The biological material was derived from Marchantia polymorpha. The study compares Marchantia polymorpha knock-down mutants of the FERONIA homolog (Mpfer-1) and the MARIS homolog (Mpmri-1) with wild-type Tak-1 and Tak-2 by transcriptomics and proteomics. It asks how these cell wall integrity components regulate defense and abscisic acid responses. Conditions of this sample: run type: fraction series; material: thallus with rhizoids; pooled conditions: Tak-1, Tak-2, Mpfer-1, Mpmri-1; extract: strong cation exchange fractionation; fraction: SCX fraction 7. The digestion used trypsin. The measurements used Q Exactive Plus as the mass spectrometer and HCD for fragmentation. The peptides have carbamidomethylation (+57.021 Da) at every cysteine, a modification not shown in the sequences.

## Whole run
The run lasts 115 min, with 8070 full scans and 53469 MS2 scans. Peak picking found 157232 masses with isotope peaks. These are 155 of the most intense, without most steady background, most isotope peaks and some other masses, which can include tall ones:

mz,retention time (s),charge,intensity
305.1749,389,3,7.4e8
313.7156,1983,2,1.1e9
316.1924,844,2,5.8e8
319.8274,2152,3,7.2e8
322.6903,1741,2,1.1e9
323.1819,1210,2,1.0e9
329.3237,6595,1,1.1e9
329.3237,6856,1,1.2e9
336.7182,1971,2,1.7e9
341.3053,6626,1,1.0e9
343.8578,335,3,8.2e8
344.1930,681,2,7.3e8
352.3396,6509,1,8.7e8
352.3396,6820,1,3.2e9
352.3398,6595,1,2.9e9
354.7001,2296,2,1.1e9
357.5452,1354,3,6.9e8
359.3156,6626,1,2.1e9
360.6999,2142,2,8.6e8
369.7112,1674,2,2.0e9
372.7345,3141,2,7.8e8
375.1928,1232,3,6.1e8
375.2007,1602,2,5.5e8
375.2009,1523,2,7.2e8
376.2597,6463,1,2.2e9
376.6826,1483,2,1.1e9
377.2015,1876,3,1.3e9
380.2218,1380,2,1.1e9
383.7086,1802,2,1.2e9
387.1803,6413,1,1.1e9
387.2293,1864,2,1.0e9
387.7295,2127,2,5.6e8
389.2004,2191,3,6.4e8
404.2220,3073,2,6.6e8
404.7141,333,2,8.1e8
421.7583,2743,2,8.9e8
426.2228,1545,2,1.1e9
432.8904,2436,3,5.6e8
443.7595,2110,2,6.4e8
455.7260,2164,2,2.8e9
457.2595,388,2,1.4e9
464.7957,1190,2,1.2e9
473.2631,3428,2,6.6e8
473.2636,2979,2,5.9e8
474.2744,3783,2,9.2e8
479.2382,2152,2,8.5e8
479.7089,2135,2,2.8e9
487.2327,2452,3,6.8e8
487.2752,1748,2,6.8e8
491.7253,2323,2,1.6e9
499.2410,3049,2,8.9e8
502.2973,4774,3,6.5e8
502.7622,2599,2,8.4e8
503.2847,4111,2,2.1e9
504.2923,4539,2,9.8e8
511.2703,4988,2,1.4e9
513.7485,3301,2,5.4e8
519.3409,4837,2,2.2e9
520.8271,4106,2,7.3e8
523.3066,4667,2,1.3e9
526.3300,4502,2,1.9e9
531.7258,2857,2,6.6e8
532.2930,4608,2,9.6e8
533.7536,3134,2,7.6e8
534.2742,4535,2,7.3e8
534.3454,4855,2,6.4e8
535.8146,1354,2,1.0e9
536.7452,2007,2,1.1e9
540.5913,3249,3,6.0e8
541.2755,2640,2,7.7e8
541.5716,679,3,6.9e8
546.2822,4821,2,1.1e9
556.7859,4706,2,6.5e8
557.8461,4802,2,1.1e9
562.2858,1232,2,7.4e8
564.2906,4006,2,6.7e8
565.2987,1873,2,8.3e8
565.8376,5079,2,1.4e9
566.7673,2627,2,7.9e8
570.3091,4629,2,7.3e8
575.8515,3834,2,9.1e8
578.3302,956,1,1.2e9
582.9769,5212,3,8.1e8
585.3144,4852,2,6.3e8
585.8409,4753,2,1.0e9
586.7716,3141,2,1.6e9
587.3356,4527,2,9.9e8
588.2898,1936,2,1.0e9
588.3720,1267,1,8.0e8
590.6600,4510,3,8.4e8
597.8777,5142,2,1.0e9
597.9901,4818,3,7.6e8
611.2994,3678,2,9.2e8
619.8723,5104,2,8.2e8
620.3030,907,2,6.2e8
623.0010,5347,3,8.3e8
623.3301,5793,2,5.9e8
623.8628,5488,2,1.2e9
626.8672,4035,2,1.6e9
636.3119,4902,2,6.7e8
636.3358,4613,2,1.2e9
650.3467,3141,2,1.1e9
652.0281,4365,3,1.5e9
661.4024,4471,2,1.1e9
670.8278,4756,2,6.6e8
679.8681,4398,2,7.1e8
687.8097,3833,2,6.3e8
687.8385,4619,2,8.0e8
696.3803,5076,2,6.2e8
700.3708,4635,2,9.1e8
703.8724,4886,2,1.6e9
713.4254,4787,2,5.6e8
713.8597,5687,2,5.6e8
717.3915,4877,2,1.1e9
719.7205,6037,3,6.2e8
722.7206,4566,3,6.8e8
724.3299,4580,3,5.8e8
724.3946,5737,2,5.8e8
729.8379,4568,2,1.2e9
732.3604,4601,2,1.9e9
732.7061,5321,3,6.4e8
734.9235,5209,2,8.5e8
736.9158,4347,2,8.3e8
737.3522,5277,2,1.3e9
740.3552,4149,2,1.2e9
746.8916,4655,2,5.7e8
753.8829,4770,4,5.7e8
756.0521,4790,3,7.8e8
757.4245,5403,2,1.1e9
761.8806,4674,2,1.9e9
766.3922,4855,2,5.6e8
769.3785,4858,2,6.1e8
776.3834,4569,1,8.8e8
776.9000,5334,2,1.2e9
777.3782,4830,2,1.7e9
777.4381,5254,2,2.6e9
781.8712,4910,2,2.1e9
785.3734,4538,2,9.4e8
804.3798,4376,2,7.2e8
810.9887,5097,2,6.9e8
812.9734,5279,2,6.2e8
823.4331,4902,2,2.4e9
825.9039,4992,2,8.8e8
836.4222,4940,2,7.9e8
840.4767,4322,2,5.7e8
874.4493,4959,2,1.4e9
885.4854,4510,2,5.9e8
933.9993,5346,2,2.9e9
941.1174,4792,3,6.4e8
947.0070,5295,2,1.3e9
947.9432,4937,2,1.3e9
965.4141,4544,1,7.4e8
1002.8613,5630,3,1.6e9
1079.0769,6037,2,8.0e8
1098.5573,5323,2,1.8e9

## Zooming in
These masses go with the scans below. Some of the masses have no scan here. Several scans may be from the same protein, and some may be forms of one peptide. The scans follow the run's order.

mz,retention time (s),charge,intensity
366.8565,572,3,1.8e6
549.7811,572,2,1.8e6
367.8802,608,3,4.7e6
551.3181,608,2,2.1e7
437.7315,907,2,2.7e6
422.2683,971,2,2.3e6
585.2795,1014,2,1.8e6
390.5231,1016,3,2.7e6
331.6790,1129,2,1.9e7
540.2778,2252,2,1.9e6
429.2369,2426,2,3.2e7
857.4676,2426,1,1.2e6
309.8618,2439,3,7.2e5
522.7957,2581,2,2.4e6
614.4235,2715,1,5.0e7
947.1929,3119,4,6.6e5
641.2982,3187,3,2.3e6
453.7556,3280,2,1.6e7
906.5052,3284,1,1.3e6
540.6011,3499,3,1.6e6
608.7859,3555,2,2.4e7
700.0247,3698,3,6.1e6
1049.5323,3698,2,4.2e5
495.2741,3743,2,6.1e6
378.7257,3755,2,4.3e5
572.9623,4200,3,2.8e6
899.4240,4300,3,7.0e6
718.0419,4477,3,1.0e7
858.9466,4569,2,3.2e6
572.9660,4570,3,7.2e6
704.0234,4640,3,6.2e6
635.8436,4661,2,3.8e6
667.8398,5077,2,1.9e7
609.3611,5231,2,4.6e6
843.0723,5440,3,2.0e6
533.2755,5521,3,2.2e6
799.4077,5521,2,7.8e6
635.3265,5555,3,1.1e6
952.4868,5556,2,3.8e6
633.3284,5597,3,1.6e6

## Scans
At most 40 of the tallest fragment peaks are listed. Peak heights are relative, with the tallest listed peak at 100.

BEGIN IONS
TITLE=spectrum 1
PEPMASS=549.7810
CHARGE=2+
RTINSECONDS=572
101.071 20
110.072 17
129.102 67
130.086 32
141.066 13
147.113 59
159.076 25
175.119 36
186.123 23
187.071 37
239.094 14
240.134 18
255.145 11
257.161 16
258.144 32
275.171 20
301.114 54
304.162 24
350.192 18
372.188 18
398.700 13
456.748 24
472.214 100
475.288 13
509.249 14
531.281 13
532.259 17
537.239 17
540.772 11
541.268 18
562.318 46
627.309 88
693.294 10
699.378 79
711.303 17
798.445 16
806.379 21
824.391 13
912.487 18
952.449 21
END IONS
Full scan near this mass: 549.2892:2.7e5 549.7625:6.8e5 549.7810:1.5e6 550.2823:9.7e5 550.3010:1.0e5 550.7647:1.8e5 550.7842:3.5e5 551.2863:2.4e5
What each peak is: 101.071 imm Q, 110.072 imm H, 129.102 y1-H2O, 130.086 y1-NH3, 147.113 y1, 159.076 a2, 187.071 b2, 257.161 y2-H2O, 258.144 y2-NH3, 275.171 y2, 301.114 b3, 350.192 y6²⁺, 456.748 y8²⁺, 475.288 y4, 509.249 a5, 537.239 b5, 540.772 p-H2O²⁺, 541.268 p-NH3²⁺, 562.318 y5, 693.294 b7-H2O, 699.378 y6, 711.303 b7, 798.445 y7, 806.379 b8-H2O, 824.391 b8, 912.487 y8, 952.449 b9
Best match: GENVHSSIQK, 0.99
Protein: Deoxynucleoside kinase domain-containing protein (AXG93_4762s1050, A0A176W368)

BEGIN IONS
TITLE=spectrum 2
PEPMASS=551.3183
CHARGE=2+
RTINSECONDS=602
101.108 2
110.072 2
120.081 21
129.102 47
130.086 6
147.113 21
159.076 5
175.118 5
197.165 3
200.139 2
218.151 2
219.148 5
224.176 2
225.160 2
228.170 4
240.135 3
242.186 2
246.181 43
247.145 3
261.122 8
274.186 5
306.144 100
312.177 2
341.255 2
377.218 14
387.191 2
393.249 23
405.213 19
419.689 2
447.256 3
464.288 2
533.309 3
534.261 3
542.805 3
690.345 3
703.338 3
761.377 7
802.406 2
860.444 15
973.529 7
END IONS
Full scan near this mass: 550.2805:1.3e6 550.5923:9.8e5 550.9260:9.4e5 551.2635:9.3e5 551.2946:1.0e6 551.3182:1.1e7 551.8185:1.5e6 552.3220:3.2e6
What each peak is: 101.108 a1, 129.102 y1-H2O, 130.086 y1-NH3, 147.113 y1, 200.139 y2-H2O, 218.151 y2, 224.176 b2-H2O, 225.160 b2-NH3, 242.186 b2, 341.255 b3, 447.256 y4, 542.805 p-NH3²⁺, 690.345 y6, 761.377 y7, 860.444 y8, 973.529 y9
Best match: KLVANETQAK, 0.99
Protein: 3'(2'),5'-bisphosphate nucleotidase (AXG93_4697s1090, A0A176VPY3)

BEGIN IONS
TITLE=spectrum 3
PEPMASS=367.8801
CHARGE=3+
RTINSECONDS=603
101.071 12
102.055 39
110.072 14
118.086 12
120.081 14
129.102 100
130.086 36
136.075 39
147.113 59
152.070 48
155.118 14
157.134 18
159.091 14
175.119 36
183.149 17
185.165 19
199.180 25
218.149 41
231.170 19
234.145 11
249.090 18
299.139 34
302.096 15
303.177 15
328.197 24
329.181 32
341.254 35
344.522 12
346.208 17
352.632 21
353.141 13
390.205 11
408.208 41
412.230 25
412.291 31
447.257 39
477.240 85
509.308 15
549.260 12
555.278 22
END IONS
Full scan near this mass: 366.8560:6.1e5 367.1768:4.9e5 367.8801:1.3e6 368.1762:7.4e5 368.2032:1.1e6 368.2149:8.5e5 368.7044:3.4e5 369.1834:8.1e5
The same neutral mass as scan 2, at another charge and at about the same time. Shared peaks include that scan's b3, y1, y2 and y4.
What each peak is: 101.071 imm Q, 102.055 imm E, 129.102 y1-H2O, 130.086 y1-NH3, 147.113 y1, 218.149 y2, 328.197 y3-H2O, 329.181 y3-NH3, 341.254 b3, 346.208 y3, 412.291 b4, 447.257 y4, 509.308 b5-NH3
Best match: KLVANETQAK, 0.99
Protein: 3'(2'),5'-bisphosphate nucleotidase (AXG93_4697s1090, A0A176VPY3)

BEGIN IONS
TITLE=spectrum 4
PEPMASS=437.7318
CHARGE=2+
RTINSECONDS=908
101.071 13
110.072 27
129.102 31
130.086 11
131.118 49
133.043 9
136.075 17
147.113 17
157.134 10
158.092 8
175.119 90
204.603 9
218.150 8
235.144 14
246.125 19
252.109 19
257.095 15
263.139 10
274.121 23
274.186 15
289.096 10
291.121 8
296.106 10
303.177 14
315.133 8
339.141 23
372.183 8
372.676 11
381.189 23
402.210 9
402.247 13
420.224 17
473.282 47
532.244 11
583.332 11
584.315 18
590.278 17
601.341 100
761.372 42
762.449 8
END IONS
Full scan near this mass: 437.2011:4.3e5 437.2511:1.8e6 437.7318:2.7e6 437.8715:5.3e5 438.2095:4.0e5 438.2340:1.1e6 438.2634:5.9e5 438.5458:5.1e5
What each peak is: 101.071 imm Q, 133.043 imm C(cam), 158.092 y1-NH3, 175.119 y1, 246.125 a2, 274.121 b2, 289.096 internal-CQ, 303.177 y2, 372.676 y6-NH3²⁺, 381.189 y6²⁺, 402.247 y3, 473.282 y4, 584.315 y5-NH3, 601.341 y5, 761.372 y6
Best match: LCQAVQR, 0.99
Protein: 3'(2'),5'-bisphosphate nucleotidase (AXG93_4697s1090, A0A176VPY3)

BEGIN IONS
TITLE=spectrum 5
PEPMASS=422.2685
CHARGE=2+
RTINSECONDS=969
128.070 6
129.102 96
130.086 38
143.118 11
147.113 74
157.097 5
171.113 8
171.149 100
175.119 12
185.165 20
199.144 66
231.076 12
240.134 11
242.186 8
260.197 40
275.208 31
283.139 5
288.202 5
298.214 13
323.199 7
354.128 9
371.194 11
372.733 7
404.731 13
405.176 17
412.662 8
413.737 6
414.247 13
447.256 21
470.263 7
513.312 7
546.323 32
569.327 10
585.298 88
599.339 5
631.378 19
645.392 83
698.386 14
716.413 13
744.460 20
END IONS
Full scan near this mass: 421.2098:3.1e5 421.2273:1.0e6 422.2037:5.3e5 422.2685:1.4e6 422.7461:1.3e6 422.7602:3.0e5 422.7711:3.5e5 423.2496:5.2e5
What each peak is: 129.102 y1-H2O, 130.086 y1-NH3, 147.113 y1, 185.165 a2, 275.208 y2, 372.733 y6²⁺, 470.263 internal-IDQL, 569.327 b5, 631.378 y5, 744.460 y6
Best match: VIDQLKK, 0.55 or none of these, 0.45
Protein: Elongation factor G, mitochondrial (AXG93_1543s1410, A0A176VXI1), if the peptide is right

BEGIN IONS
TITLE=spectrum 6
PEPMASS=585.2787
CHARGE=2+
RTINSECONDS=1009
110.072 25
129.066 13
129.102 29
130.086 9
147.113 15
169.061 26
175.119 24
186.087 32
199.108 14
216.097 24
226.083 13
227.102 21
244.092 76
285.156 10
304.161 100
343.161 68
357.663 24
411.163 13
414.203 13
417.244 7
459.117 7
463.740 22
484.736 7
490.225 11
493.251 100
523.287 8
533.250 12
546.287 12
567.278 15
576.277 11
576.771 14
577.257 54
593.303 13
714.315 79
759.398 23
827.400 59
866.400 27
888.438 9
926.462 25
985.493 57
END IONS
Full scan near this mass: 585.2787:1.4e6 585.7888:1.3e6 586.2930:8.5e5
What each peak is: 110.072 imm H, 175.119 y1, 216.097 a2, 226.083 b2-H2O, 244.092 b2, 304.161 y2, 343.161 b3, 357.663 y6²⁺, 411.163 internal-HSAD, 414.203 y7²⁺, 463.740 y8²⁺, 490.225 y4, 576.277 p-H2O²⁺, 576.771 p-NH3²⁺, 577.257 y5, 593.303 b5, 714.315 y6, 827.400 y7, 866.400 b8, 926.462 y8
Best match: NEVLHSADER, 0.99
Protein: DNA-directed RNA polymerase II subunit RPB9-like zinc ribbon domain-containing protein (AXG93_773s1870, A0A176WCV7)
Apparently also in the isolation window: GQPENVEAAQK, charge 2, m/z 585.79; its peaks: 147.113 y1, 186.087 b2, 417.244 y4, 546.287 y5, 759.398 y7, 888.438 y8, 985.493 y9

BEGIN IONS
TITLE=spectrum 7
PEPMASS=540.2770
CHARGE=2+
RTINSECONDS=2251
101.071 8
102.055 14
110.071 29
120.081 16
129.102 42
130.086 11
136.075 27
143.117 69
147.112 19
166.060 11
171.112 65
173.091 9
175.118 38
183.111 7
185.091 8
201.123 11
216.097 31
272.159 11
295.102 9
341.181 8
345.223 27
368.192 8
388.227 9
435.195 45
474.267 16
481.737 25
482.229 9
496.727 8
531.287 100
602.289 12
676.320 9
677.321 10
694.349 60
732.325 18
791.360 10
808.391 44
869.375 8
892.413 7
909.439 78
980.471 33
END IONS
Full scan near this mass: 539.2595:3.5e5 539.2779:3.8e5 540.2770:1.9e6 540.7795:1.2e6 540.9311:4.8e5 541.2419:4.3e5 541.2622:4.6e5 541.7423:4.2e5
What each peak is: 102.055 imm E, 136.075 imm Y, 143.117 a2, 171.112 b2, 173.091 internal-AT, 175.118 y1, 216.097 internal-TN, 272.159 b3, 345.223 y3, 368.192 b4-H2O, 474.267 y4, 481.737 y9-H2O²⁺, 482.229 y9-NH3²⁺, 531.287 y5, 677.321 y6-NH3, 694.349 y6, 791.360 y7-NH3, 808.391 y7, 892.413 y8-NH3, 909.439 y8, 980.471 y9
Best match: VATNYGEGLR, 0.99
Protein: Mediator of RNA polymerase II transcription subunit 8 (Mp_1g02240, A0AAF6AKN1)

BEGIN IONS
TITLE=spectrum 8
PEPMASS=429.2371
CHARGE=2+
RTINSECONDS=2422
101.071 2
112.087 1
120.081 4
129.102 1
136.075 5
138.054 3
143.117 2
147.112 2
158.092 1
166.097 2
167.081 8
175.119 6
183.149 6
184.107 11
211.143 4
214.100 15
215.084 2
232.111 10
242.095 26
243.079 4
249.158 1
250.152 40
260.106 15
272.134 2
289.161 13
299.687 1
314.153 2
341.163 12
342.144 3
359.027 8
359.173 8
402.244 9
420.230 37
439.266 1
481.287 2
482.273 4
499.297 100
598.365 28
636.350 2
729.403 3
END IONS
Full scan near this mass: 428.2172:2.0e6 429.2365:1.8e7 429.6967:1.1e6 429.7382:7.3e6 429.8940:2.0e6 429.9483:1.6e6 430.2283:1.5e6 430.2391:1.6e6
What each peak is: 101.071 a1, 112.087 imm R-NH3, 158.092 y1-NH3, 175.119 y1, 183.149 internal-PL-CO, 211.143 internal-PL, 232.111 a2, 242.095 b2-H2O, 243.079 b2-NH3, 250.152 y5²⁺, 260.106 b2, 272.134 y3-NH3, 289.161 y3, 299.687 y6²⁺, 341.163 b3-H2O, 342.144 b3-NH3, 359.173 b3, 402.244 y4, 420.230 p-H2O²⁺, 482.273 y5-NH3, 499.297 y5, 598.365 y6, 729.403 y7
Best match: QMVPLGGR, 0.99
Protein: Gamma carbonic anhydrase-like 1, mitochondrial (Mp_1g08730, A0AAF6AN16)

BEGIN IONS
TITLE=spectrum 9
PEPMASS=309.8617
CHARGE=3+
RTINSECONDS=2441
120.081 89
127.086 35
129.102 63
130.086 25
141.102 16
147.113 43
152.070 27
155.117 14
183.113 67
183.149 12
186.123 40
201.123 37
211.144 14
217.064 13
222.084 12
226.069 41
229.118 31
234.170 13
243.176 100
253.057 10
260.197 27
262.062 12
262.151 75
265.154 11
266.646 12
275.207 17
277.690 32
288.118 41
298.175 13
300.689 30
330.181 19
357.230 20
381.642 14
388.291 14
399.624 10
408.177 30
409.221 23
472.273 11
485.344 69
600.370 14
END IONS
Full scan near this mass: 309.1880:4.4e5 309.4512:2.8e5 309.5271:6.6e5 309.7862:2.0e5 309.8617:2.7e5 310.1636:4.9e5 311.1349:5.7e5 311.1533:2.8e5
What each peak is: 129.102 y1-H2O, 130.086 y1-NH3, 147.113 y1, 186.123 a2, 243.176 y4²⁺, 275.207 y2, 300.689 y5²⁺, 357.230 y6²⁺, 388.291 y3, 485.344 y4, 600.370 y5
Best match: NVLDPLKK isolated at M+1, 0.99
Protein: VWFA domain-containing protein (MARPO_0110s0040, A0A2R6WCH5)

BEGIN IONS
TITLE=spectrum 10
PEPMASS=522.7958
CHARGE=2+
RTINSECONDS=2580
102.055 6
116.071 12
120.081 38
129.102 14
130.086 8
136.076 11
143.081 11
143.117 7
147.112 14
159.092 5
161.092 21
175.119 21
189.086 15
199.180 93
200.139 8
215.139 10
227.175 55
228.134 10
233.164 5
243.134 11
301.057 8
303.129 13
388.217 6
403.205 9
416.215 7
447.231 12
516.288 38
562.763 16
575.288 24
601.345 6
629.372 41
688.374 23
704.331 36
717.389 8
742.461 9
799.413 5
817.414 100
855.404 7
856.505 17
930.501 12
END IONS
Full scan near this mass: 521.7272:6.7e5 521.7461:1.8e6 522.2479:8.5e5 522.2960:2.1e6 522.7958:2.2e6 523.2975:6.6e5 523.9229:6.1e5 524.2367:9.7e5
What each peak is: 161.092 a2, 175.119 y1, 189.086 b2, 303.129 b3, 388.217 a4, 403.205 y3, 416.215 b4, 516.288 y4, 629.372 y5, 742.461 y6, 856.505 y7
Best match: TSNLLLNNR, 0.99
Protein: cyclin-dependent kinase (Mp_7g02920, A0AAF6BVJ8)

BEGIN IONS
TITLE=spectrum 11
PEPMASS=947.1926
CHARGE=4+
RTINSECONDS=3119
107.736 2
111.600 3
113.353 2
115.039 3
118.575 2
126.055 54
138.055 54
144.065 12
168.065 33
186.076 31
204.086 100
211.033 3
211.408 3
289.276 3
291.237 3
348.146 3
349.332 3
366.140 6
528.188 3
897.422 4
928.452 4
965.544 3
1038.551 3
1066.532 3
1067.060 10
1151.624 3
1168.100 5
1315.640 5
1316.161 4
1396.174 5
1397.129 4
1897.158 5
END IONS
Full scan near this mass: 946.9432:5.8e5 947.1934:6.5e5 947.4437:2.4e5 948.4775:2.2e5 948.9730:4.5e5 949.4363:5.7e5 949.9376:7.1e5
What each peak is: nothing assigned
Best match: none found

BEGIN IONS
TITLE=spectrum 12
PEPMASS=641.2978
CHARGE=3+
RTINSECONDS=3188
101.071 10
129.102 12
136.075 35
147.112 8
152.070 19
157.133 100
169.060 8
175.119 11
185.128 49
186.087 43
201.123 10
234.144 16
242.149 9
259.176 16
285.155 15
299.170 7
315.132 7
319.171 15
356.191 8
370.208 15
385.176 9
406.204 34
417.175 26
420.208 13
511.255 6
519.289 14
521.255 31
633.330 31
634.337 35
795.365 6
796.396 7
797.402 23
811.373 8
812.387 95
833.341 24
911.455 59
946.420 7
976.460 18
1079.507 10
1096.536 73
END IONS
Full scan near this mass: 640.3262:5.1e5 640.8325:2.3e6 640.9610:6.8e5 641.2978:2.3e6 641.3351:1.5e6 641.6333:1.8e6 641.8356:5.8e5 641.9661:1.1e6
What each peak is: nothing assigned
Best match: unknown

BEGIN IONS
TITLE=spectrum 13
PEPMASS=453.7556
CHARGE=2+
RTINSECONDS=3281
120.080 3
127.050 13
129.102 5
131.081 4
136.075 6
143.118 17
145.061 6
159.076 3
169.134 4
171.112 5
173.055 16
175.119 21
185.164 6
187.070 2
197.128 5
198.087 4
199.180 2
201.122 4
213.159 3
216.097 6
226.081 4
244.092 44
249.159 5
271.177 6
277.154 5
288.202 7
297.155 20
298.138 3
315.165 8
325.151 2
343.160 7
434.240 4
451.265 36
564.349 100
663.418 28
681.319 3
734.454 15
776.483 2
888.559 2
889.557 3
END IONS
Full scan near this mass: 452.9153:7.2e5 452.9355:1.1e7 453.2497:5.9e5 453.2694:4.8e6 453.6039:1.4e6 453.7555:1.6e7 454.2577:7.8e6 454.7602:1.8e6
What each peak is: 136.075 imm Y, 143.118 internal-AV-CO, 145.061 a2, 159.076 internal-DA-CO, 171.112 internal-AV, 173.055 b2, 175.119 y1, 185.164 internal-VI-CO, 187.070 internal-DA, 213.159 internal-VI, 216.097 a3, 226.081 b3-H2O, 244.092 b3, 249.159 internal-IY-CO, 271.177 y2-NH3, 277.154 internal-IY, 288.202 y2, 315.165 a4, 325.151 b4-H2O, 343.160 b4, 434.240 y3-NH3, 451.265 y3, 564.349 y4, 663.418 y5, 734.454 y6
Best match: GDAVIYLR, 0.99
Protein: 3'(2'),5'-bisphosphate nucleotidase (AXG93_4697s1090, A0A176VPY3)

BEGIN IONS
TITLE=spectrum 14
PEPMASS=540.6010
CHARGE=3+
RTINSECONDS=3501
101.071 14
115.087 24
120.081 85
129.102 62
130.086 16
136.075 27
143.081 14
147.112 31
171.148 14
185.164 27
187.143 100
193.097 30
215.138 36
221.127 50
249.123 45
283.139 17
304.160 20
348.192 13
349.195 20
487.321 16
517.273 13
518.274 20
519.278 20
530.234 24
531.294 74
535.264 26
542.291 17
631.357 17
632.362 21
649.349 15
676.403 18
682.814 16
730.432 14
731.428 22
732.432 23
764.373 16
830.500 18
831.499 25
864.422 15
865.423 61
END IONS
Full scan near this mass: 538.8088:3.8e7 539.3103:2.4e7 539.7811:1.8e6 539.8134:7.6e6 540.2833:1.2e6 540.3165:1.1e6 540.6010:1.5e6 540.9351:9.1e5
What each peak is: 115.087 a2, 129.102 y1-H2O, 130.086 y1-NH3, 143.081 b2, 147.112 y1, 682.814 y11²⁺
Best match: AALDETLNSKDEWK, 0.60 or ASHYAPNDFEVAAVK isolated at M+1, 0.05 or none of these, 0.35
Another sequence also explains some of the peaks.
Protein: GIY-YIG domain-containing protein (AXG93_441s1120, A0A176W407), if the peptide is right

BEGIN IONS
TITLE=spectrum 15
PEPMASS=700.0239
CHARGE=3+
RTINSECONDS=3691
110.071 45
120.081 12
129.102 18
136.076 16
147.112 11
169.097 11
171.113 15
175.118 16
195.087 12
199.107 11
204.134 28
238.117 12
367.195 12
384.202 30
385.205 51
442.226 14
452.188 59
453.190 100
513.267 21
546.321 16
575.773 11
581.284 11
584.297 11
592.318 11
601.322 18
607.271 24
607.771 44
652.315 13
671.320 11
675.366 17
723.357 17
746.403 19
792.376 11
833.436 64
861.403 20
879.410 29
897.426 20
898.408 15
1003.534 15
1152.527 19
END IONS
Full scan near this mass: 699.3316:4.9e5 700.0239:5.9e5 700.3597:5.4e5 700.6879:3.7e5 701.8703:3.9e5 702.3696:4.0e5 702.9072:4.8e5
What each peak is: 110.071 imm H, 129.102 y1-H2O, 147.112 y1, 171.113 internal-GL, 199.107 internal-PT, 204.134 y2, 546.321 y5, 581.284 b5, 592.318 y12-H2O²⁺, 601.322 y12²⁺, 652.315 b6, 675.366 y6, 723.357 b7, 746.403 y7, 792.376 b8-H2O, 833.436 y8, 879.410 b9-H2O, 897.426 b9, 1003.534 y10, 1152.527 b12
Best match: CVLHAAASSPTGLSAETQIGK, 0.99
Protein: Gamma carbonic anhydrase-like 1, mitochondrial (Mp_1g08730, A0AAF6AN16)

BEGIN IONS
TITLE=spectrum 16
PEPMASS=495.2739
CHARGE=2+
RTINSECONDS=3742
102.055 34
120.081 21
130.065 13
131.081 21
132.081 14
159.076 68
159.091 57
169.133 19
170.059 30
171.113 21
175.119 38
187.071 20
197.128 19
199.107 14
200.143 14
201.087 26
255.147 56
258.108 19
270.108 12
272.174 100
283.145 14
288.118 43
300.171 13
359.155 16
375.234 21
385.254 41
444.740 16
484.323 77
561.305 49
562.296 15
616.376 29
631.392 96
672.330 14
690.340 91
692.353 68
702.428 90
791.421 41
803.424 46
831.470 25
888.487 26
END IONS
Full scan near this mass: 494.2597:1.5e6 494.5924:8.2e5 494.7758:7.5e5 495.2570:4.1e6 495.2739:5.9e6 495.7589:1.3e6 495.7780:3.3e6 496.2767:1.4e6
What each peak is: 102.055 imm E, 120.081 imm F, 131.081 a2, 159.076 b2, 175.119 y1, 187.071 internal-GE, 201.087 internal-EA, 255.147 y2-NH3, 258.108 internal-GEA, 270.108 b3-H2O, 272.174 y2, 288.118 b3, 359.155 b4, 385.254 y3, 484.323 y4, 631.392 y5, 702.428 y6, 831.470 y7, 888.487 y8
Best match: TGEAFVIPR, 0.99
Protein: Germin-like protein (AXG93_492s1060, A0A176W3H6)

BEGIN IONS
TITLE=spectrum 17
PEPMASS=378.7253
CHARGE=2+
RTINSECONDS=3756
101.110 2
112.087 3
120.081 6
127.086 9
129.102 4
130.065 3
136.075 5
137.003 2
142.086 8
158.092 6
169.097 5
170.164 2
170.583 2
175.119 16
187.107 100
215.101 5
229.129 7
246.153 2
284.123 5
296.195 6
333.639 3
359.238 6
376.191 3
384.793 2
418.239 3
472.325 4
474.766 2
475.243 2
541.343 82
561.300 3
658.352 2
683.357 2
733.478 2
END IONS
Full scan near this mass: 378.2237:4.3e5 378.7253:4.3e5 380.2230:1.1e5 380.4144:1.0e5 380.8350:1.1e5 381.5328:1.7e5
What each peak is: nothing assigned
Best match: no confident match

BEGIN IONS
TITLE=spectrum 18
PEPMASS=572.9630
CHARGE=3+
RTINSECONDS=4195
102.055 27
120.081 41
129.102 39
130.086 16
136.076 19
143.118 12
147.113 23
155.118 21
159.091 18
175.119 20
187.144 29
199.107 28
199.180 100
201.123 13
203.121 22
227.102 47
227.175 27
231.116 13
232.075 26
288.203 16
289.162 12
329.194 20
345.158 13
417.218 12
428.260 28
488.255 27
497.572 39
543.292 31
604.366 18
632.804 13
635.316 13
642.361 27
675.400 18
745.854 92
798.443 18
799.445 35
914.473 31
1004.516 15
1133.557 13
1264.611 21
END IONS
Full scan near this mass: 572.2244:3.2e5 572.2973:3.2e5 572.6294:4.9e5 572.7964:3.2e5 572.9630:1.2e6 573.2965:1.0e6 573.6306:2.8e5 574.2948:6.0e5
What each peak is: 102.055 imm E, 129.102 y1-H2O, 130.086 y1-NH3, 147.113 y1, 199.180 a2, 227.175 b2, 329.194 y6-H2O²⁺, 497.572 y13³⁺, 604.366 y5, 632.804 y11²⁺, 675.400 y6, 745.854 y13²⁺, 1004.516 y9, 1133.557 y10, 1264.611 y11
Best match: LLPEMEAEEATLKDK, 0.99
Protein: Mediator of RNA polymerase II transcription subunit 8 (Mp_1g02240, A0AAF6AKN1)

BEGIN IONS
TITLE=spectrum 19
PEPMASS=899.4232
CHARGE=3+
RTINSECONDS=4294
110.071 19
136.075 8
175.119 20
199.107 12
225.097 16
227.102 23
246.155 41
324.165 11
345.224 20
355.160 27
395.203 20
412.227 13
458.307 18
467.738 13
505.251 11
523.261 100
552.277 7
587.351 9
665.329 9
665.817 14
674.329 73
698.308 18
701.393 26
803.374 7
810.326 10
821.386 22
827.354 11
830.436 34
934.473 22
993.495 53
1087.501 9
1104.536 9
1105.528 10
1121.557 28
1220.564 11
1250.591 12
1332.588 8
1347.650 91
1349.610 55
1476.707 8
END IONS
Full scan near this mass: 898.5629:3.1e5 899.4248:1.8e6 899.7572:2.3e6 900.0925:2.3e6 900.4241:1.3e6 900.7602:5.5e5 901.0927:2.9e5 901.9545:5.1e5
What each peak is: 110.071 imm H, 136.075 imm Y, 175.119 y1, 199.107 internal-EP-CO, 225.097 b2, 227.102 internal-EP, 246.155 y2, 324.165 b3, 345.224 y3, 355.160 internal-PEQ, 395.203 b4, 458.307 y4, 467.738 b9²⁺, 505.251 b5-H2O, 523.261 b5, 552.277 y9-H2O²⁺, 587.351 y5, 665.329 y11-H2O²⁺, 665.817 y11-NH3²⁺, 674.329 y11²⁺, 701.393 y6, 803.374 b8-H2O, 821.386 b8, 830.436 y7, 934.473 b9, 993.495 y8, 1087.501 y19²⁺, 1104.536 y9-NH3, 1105.528 b11, 1121.557 y9, 1220.564 b12, 1250.591 y10, 1332.588 b13-NH3, 1347.650 y11, 1349.610 b13
Best match: HSVAQPSNLGNDEPEQYENELVAR, 0.99
Protein: Transcription termination factor MTERF4, chloroplastic (AXG93_2782s1120, A0A176WQW9)

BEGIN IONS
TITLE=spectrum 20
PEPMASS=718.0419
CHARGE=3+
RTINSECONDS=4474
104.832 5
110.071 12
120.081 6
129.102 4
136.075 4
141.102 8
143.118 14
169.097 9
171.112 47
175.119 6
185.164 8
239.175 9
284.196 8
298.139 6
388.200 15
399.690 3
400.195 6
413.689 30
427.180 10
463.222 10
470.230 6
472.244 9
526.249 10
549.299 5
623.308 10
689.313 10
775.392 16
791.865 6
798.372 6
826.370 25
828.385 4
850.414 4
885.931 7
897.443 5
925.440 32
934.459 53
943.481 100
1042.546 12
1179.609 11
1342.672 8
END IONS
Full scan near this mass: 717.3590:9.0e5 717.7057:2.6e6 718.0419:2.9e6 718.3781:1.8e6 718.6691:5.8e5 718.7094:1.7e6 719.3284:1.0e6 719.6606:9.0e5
What each peak is: nothing assigned
Best match: unidentified

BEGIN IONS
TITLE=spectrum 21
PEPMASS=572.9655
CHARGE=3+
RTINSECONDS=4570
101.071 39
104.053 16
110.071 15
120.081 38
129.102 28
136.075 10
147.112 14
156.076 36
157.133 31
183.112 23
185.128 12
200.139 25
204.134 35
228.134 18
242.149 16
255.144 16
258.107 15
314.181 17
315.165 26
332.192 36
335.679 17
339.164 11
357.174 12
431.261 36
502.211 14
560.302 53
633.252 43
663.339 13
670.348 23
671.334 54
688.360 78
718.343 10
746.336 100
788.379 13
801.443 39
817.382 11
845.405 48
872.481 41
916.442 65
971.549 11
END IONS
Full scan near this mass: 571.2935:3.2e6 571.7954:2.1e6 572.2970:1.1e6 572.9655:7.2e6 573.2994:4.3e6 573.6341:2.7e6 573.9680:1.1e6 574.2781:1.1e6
What each peak is: 101.071 imm Q, 104.053 imm M, 129.102 y1-H2O, 147.112 y1, 157.133 internal-AI-CO, 185.128 internal-AI, 200.139 internal-VQ-CO, 204.134 y2, 228.134 internal-VQ, 242.149 internal-IQ, 258.107 internal-QE, 314.181 y3-H2O, 315.165 y3-NH3, 332.192 y3, 335.679 y6-H2O²⁺, 339.164 internal-QEV-H2O, 357.174 internal-QEV, 431.261 y4, 502.211 b4, 560.302 y5, 633.252 b5, 670.348 y6-H2O, 671.334 y6-NH3, 688.360 y6, 718.343 a6, 746.336 b6, 801.443 y7, 845.405 b7, 872.481 y8, 916.442 b8, 971.549 y9
Best match: KEEDMLVAIQEVQGK, 0.99
Protein: TAP42-like protein (AXG93_1298s1130, A0A176VZ46)

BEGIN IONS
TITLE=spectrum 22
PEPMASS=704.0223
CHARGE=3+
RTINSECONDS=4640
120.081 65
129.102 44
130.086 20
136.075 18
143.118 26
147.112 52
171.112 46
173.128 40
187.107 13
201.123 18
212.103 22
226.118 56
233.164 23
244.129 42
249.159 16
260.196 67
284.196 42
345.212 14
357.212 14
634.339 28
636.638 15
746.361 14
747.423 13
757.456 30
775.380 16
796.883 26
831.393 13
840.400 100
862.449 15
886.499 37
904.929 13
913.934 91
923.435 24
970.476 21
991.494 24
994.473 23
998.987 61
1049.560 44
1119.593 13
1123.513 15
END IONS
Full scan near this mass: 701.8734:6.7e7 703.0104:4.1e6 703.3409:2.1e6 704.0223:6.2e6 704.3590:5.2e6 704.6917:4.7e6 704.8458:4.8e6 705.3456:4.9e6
What each peak is: 120.081 imm F, 129.102 y1-H2O, 130.086 y1-NH3, 143.118 a2, 147.112 y1, 171.112 b2, 173.128 internal-IS-CO, 201.123 internal-IS, 260.196 y2, 284.196 b3, 357.212 y3-H2O, 634.339 y6, 746.361 y13²⁺, 747.423 y7, 796.883 y14²⁺, 831.393 y15-H2O²⁺, 840.400 y15²⁺, 862.449 y8, 904.929 y16-H2O²⁺, 913.934 y16²⁺, 970.476 y17²⁺, 991.494 y9, 998.987 y18²⁺, 1119.593 y10
Best match: LGLFSTNEEKEDISTADLK, 0.99
Protein: TAP42-like protein (AXG93_1298s1130, A0A176VZ46)

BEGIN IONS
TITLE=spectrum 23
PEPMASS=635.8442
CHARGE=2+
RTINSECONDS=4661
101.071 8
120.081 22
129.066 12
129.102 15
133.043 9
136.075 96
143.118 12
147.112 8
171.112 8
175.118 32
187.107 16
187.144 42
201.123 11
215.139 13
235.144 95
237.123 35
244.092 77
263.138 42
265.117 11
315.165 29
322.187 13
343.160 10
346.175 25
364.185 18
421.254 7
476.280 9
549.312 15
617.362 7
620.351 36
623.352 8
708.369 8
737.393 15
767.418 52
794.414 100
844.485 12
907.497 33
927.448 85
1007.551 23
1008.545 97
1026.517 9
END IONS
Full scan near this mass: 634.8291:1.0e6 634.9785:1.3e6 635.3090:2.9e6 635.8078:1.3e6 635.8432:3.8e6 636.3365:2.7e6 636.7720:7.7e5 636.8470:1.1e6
What each peak is: 120.081 imm F, 136.075 imm Y, 143.118 internal-IG-CO, 171.112 internal-IG, 175.118 y1, 187.144 internal-TI-CO, 201.123 internal-VT, 215.139 internal-TI, 235.144 a2, 263.138 b2, 346.175 b3-H2O, 364.185 b3, 476.280 y4, 623.352 y5, 737.393 y6, 794.414 y7, 907.497 y8, 1008.545 y9
Best match: YVTIGNFSTLR, 0.99
Protein: Gamma carbonic anhydrase-like 1, mitochondrial (Mp_1g08730, A0AAF6AN16)

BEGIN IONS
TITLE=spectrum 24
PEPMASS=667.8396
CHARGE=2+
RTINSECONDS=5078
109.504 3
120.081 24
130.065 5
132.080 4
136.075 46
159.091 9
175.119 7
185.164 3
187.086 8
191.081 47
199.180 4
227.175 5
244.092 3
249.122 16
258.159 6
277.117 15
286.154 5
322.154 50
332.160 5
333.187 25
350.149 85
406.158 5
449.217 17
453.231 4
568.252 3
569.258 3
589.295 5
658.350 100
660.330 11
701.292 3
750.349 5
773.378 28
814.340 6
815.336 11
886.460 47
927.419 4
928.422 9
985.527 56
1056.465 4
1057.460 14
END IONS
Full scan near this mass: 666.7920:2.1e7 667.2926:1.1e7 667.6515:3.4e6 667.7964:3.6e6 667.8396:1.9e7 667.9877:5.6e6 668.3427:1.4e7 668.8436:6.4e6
What each peak is: 136.075 imm Y, 159.091 imm W, 175.119 y1, 258.159 internal-WV-CO, 286.154 internal-WV, 322.154 a2, 333.187 y3, 350.149 b2, 449.217 b3, 658.350 y6, 773.378 y7, 886.460 y8, 985.527 y9
Best match: YWVLDPIDGTR, 0.99
Protein: 3'(2'),5'-bisphosphate nucleotidase (AXG93_4697s1090, A0A176VPY3)

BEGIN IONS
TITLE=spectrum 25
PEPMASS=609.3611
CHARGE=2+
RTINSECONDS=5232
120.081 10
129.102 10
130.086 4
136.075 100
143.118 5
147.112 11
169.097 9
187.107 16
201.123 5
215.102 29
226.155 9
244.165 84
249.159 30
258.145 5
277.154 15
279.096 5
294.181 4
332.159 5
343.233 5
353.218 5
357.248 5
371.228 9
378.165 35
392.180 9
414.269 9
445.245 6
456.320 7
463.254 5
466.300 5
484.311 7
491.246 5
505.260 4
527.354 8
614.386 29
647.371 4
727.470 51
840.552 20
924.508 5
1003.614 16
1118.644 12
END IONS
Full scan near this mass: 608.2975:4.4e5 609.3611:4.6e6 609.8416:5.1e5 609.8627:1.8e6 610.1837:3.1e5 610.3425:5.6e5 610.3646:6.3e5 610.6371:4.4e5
What each peak is: 129.102 y1-H2O, 130.086 y1-NH3, 136.075 imm Y, 147.112 y1, 187.107 a2, 201.123 internal-LS, 215.102 b2, 226.155 y2-H2O, 244.165 y2, 249.159 internal-YL-CO, 258.145 internal-SLG, 277.154 internal-YL, 279.096 internal-DY, 357.248 y3, 371.228 internal-LSLG, 378.165 b3, 392.180 internal-DYL, 414.269 y4, 463.254 a4, 491.246 b4, 527.354 y5, 614.386 y6, 727.470 y7, 840.552 y8, 1003.614 y9, 1118.644 y10
Best match: VDYLLSLGIPK, 0.99
Protein: Transcription termination factor MTERF4, chloroplastic (AXG93_2782s1120, A0A176WQW9)

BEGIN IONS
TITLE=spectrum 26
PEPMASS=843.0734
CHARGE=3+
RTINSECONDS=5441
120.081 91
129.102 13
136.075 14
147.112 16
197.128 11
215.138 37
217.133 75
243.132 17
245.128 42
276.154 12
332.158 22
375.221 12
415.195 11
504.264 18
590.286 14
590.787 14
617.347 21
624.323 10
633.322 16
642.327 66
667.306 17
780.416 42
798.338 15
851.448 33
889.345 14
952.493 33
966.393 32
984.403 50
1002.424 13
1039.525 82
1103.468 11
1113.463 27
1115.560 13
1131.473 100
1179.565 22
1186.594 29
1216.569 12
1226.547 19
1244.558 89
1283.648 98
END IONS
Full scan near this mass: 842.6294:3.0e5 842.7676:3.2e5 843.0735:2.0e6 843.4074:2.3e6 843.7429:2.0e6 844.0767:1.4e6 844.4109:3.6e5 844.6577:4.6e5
What each peak is: 120.081 imm F, 129.102 y1-H2O, 136.075 imm Y, 147.112 y1, 215.138 a2, 217.133 internal-PF-CO, 243.132 b2, 245.128 internal-PF, 276.154 y2, 332.158 internal-PFS, 375.221 y3, 504.264 y4, 617.347 y5, 633.322 y11-H2O²⁺, 642.327 y11²⁺, 667.306 b6, 780.416 y6, 798.338 b7, 851.448 y7, 952.493 y8, 966.393 b9-H2O, 984.403 b9, 1039.525 y9, 1113.463 b10-H2O, 1131.473 b10, 1186.594 y10, 1216.569 a11, 1226.547 b11-H2O, 1244.558 b11, 1283.648 y11
Best match: EIAESHMGEFLPFSTAYLEVEK, 0.99
Protein: Gamma carbonic anhydrase-like 1, mitochondrial (Mp_1g08730, A0AAF6AN16)

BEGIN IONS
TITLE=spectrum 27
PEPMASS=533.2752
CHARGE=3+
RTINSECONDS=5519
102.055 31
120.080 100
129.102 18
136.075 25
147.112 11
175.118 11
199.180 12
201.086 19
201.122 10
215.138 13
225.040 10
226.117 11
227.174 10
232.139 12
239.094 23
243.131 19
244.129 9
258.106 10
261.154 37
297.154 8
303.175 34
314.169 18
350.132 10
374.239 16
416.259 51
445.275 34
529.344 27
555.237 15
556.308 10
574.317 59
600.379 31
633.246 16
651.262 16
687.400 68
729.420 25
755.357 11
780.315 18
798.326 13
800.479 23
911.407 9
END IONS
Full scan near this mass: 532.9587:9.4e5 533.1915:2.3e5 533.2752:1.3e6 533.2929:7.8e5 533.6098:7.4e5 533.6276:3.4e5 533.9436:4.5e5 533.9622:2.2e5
What each peak is: 102.055 imm E, 120.080 imm F, 129.102 y1-H2O, 136.075 imm Y, 147.112 y1, 199.180 internal-LL-CO, 201.086 internal-EA, 215.138 internal-LE-CO, 227.174 internal-LL, 243.131 internal-LE, 244.129 y2-NH3, 258.106 internal-GEA, 261.154 y2, 314.169 internal-LEA, 350.132 b3, 374.239 y3, 445.275 y4, 556.308 y5-H2O, 574.317 y5, 633.246 b6-H2O, 651.262 b6, 687.400 y6, 780.315 b7-H2O, 798.326 b7, 800.479 y7, 911.407 b8
Best match: YGEAETFLLEALNK, 0.99
Protein: Coatomer subunit epsilon (Mp_1g28220, A0AAF6AV57)

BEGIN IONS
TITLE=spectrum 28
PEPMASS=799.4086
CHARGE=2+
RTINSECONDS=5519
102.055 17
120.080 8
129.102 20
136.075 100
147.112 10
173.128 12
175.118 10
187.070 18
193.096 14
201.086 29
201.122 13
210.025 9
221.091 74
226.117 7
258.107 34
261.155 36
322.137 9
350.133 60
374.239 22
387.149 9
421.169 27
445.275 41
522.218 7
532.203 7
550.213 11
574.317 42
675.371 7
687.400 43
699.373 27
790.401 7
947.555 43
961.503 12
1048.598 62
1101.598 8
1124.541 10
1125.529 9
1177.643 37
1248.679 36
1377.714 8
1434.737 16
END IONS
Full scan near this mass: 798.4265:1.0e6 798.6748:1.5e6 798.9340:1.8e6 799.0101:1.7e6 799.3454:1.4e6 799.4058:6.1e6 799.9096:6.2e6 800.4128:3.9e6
The same neutral mass as scan 27, in a different charge state and at about the same time. The peaks in common include that scan's b3, y1, y2, y3, y4, y5 and y6.
What each peak is: 102.055 imm E, 120.080 imm F, 129.102 y1-H2O, 136.075 imm Y, 147.112 y1, 187.070 internal-GE, 193.096 a2, 201.086 internal-EA, 221.091 b2, 258.107 internal-GEA, 261.155 y2, 322.137 a3, 350.133 b3, 374.239 y3, 387.149 internal-GEAE, 421.169 b4, 445.275 y4, 522.218 a5, 532.203 b5-H2O, 550.213 b5, 574.317 y5, 687.400 y6, 790.401 p-H2O²⁺, 947.555 y8, 1048.598 y9, 1177.643 y10, 1248.679 y11, 1377.714 y12, 1434.737 y13
Best match: YGEAETFLLEALNK, 0.99
Protein: Coatomer subunit epsilon (Mp_1g28220, A0AAF6AV57)

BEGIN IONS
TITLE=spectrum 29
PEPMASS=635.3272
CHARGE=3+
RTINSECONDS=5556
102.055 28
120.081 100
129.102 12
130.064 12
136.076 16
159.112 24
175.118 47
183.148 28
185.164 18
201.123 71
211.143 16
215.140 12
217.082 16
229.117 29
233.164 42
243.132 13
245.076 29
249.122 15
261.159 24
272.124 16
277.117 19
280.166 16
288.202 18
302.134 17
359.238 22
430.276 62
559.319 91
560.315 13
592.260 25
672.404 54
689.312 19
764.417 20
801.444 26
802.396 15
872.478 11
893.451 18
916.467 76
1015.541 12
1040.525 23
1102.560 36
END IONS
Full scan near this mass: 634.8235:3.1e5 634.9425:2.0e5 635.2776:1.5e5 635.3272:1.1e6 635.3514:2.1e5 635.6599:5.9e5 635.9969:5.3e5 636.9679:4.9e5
What each peak is: 102.055 imm E, 120.081 imm F, 175.118 y1, 183.148 internal-PI-CO, 201.123 internal-LS, 211.143 internal-PI, 215.140 internal-EL-CO, 217.082 internal-DE-CO, 233.164 a2, 243.132 internal-EL, 245.076 internal-DE, 261.159 b2, 272.124 internal-EAA, 280.166 y5²⁺, 288.202 y2, 302.134 internal-SVD, 359.238 y3, 430.276 y4, 559.319 y5, 592.260 b5, 672.404 y6, 689.312 b6, 801.444 y7, 802.396 b7, 916.467 y8, 1015.541 y9, 1102.560 y10
Best match: FLSDEPISVDELEAAIR, 0.99
Protein: Elongation factor G, mitochondrial (AXG93_1543s1410, A0A176VXI1)

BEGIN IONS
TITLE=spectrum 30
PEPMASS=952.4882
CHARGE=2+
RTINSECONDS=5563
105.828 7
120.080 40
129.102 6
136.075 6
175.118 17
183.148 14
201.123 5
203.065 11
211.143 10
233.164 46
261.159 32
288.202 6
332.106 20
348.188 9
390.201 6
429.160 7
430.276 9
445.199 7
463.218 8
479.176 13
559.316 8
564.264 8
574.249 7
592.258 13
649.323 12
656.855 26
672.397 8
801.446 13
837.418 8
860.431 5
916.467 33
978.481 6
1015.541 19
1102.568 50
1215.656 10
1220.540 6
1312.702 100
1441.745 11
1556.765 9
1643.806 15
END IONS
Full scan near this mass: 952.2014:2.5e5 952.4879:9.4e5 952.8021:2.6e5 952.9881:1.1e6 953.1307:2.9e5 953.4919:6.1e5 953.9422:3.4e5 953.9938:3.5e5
The same neutral mass as scan 29, in a different charge state and at about the same time. Shared peaks include scan 29's y2, y4, y5, y6, y7, y8, y9 and y10.
What each peak is: 120.080 imm F, 175.118 y1, 183.148 internal-PI-CO, 201.123 internal-LS, 203.065 internal-SD, 211.143 internal-PI, 233.164 a2, 261.159 b2, 288.202 y2, 332.106 internal-SDE, 348.188 b3, 429.160 internal-SDEP, 430.276 y4, 463.218 b4, 559.316 y5, 564.264 a5, 574.249 b5-H2O, 592.258 b5, 656.855 y12²⁺, 672.397 y6, 801.446 y7, 916.467 y8, 1015.541 y9, 1102.568 y10, 1215.656 y11, 1312.702 y12, 1441.745 y13, 1556.765 y14, 1643.806 y15
Best match: FLSDEPISVDELEAAIR, 0.99
Protein: Elongation factor G, mitochondrial (AXG93_1543s1410, A0A176VXI1)

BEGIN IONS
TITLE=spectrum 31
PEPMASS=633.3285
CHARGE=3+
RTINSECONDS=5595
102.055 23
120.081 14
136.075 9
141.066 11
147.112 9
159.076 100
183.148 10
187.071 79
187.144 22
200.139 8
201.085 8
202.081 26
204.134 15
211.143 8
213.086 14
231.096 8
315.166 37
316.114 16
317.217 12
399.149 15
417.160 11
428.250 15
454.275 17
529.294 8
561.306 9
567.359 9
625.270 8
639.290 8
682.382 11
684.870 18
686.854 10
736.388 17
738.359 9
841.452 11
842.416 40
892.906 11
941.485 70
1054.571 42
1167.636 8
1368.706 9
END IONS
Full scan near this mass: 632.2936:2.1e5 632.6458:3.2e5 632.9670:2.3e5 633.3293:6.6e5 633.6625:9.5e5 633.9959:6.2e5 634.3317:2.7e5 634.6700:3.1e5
What each peak is: 102.055 imm E, 147.112 y1, 159.076 a2, 187.071 b2, 201.085 internal-AE, 202.081 internal-SN, 204.134 y2, 213.086 internal-ET-H2O, 231.096 internal-ET, 315.166 internal-ISN, 316.114 b3, 317.217 y3, 399.149 b4-H2O, 417.160 b4, 428.250 internal-ISNL, 454.275 y4, 567.359 y5, 682.382 y6, 684.870 y12²⁺, 842.416 y7, 941.485 y8, 1054.571 y9
Best match: DAETISNLIVCDLHLGK, 0.99
Protein: Coatomer subunit epsilon (Mp_1g28220, A0AAF6AV57)

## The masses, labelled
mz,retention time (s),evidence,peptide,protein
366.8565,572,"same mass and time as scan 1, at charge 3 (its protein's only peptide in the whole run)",GENVHSSIQK,Deoxynucleoside kinase domain-containing protein (A0A176W368) (rests on one peptide)
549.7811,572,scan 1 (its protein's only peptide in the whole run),GENVHSSIQK,Deoxynucleoside kinase domain-containing protein (A0A176W368) (rests on one peptide)
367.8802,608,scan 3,KLVANETQAK,"3'(2'),5'-bisphosphate nucleotidase (A0A176VPY3)"
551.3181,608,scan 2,KLVANETQAK,"3'(2'),5'-bisphosphate nucleotidase (A0A176VPY3)"
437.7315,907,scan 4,LCQAVQR,"3'(2'),5'-bisphosphate nucleotidase (A0A176VPY3)"
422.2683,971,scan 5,VIDQLKK (uncertain),"Elongation factor G, mitochondrial (A0A176VXI1), if the peptide is right"
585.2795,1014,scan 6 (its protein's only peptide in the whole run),NEVLHSADER,DNA-directed RNA polymerase II subunit RPB9-like zinc ribbon domain-containing protein (A0A176WCV7) (rests on one peptide)
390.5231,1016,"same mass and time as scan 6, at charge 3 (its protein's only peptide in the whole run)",NEVLHSADER,DNA-directed RNA polymerase II subunit RPB9-like zinc ribbon domain-containing protein (A0A176WCV7) (rests on one peptide)
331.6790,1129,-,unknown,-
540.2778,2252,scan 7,VATNYGEGLR,Mediator of RNA polymerase II transcription subunit 8 (A0AAF6AKN1)
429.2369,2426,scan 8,QMVPLGGR,"Gamma carbonic anhydrase-like 1, mitochondrial (A0AAF6AN16)"
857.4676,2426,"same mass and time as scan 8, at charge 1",QMVPLGGR,"Gamma carbonic anhydrase-like 1, mitochondrial (A0AAF6AN16)"
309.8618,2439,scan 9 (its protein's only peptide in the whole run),NVLDPLKK isolated at M+1,VWFA domain-containing protein (A0A2R6WCH5) (rests on one peptide)
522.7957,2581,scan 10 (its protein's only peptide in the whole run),TSNLLLNNR,cyclin-dependent kinase (A0AAF6BVJ8) (rests on one peptide)
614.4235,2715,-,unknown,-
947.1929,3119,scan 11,unknown,-
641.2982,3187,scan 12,unknown,-
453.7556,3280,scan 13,GDAVIYLR,"3'(2'),5'-bisphosphate nucleotidase (A0A176VPY3)"
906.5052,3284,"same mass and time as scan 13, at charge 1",GDAVIYLR,"3'(2'),5'-bisphosphate nucleotidase (A0A176VPY3)"
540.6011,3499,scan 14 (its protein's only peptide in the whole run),AALDETLNSKDEWK (uncertain),"GIY-YIG domain-containing protein (A0A176W407), if the peptide is right (rests on one peptide)"
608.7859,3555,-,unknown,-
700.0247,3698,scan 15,CVLHAAASSPTGLSAETQIGK,"Gamma carbonic anhydrase-like 1, mitochondrial (A0AAF6AN16)"
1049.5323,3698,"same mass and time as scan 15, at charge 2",CVLHAAASSPTGLSAETQIGK,"Gamma carbonic anhydrase-like 1, mitochondrial (A0AAF6AN16)"
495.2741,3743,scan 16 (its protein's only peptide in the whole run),TGEAFVIPR,Germin-like protein (A0A176W3H6) (rests on one peptide)
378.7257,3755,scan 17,unknown,-
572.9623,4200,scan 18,LLPEMEAEEATLKDK,Mediator of RNA polymerase II transcription subunit 8 (A0AAF6AKN1)
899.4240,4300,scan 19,HSVAQPSNLGNDEPEQYENELVAR,"Transcription termination factor MTERF4, chloroplastic (A0A176WQW9)"
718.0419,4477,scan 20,unknown,-
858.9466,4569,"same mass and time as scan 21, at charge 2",KEEDMLVAIQEVQGK,TAP42-like protein (A0A176VZ46)
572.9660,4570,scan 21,KEEDMLVAIQEVQGK,TAP42-like protein (A0A176VZ46)
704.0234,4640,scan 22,LGLFSTNEEKEDISTADLK,TAP42-like protein (A0A176VZ46)
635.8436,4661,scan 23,YVTIGNFSTLR,"Gamma carbonic anhydrase-like 1, mitochondrial (A0AAF6AN16)"
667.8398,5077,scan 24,YWVLDPIDGTR,"3'(2'),5'-bisphosphate nucleotidase (A0A176VPY3)"
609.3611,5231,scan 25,VDYLLSLGIPK,"Transcription termination factor MTERF4, chloroplastic (A0A176WQW9)"
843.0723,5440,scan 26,EIAESHMGEFLPFSTAYLEVEK,"Gamma carbonic anhydrase-like 1, mitochondrial (A0AAF6AN16)"
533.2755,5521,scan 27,YGEAETFLLEALNK,Coatomer subunit epsilon (A0AAF6AV57)
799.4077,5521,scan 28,YGEAETFLLEALNK,Coatomer subunit epsilon (A0AAF6AV57)
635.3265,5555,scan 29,FLSDEPISVDELEAAIR,"Elongation factor G, mitochondrial (A0A176VXI1)"
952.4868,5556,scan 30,FLSDEPISVDELEAAIR,"Elongation factor G, mitochondrial (A0A176VXI1)"
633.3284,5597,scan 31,DAETISNLIVCDLHLGK,Coatomer subunit epsilon (A0AAF6AV57)

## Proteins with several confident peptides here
- Scans 2, 3, 4, 13 and 24: 4 peptides of 3'(2'),5'-bisphosphate nucleotidase (AXG93_4697s1090, A0A176VPY3). These scans cover residues 68-84, 178-188 and 316-323 of its 404 residues.
- Scans 7 and 18: 2 peptides of Mediator of RNA polymerase II transcription subunit 8 (Mp_1g02240, A0AAF6AKN1). These scans cover residues 114-128 and 201-210 of its 578 residues.
- Scans 8, 15, 23 and 26: 4 peptides of Gamma carbonic anhydrase-like 1, mitochondrial (Mp_1g08730, A0AAF6AN16). These scans cover residues 74-81, 134-165 and 239-260 of its 269 residues.
- Scans 19 and 25: 2 peptides of Transcription termination factor MTERF4, chloroplastic (AXG93_2782s1120, A0A176WQW9). These scans cover residues 139-162 and 335-345 of its 583 residues.
- Scans 21 and 22: 2 peptides of TAP42-like protein (AXG93_1298s1130, A0A176VZ46). These scans cover residues 52-70 and 213-227 of its 406 residues.
- Scans 27, 28 and 31: 2 peptides of Coatomer subunit epsilon (Mp_1g28220, A0AAF6AV57). These scans cover residues 220-233 and 237-253 of its 292 residues.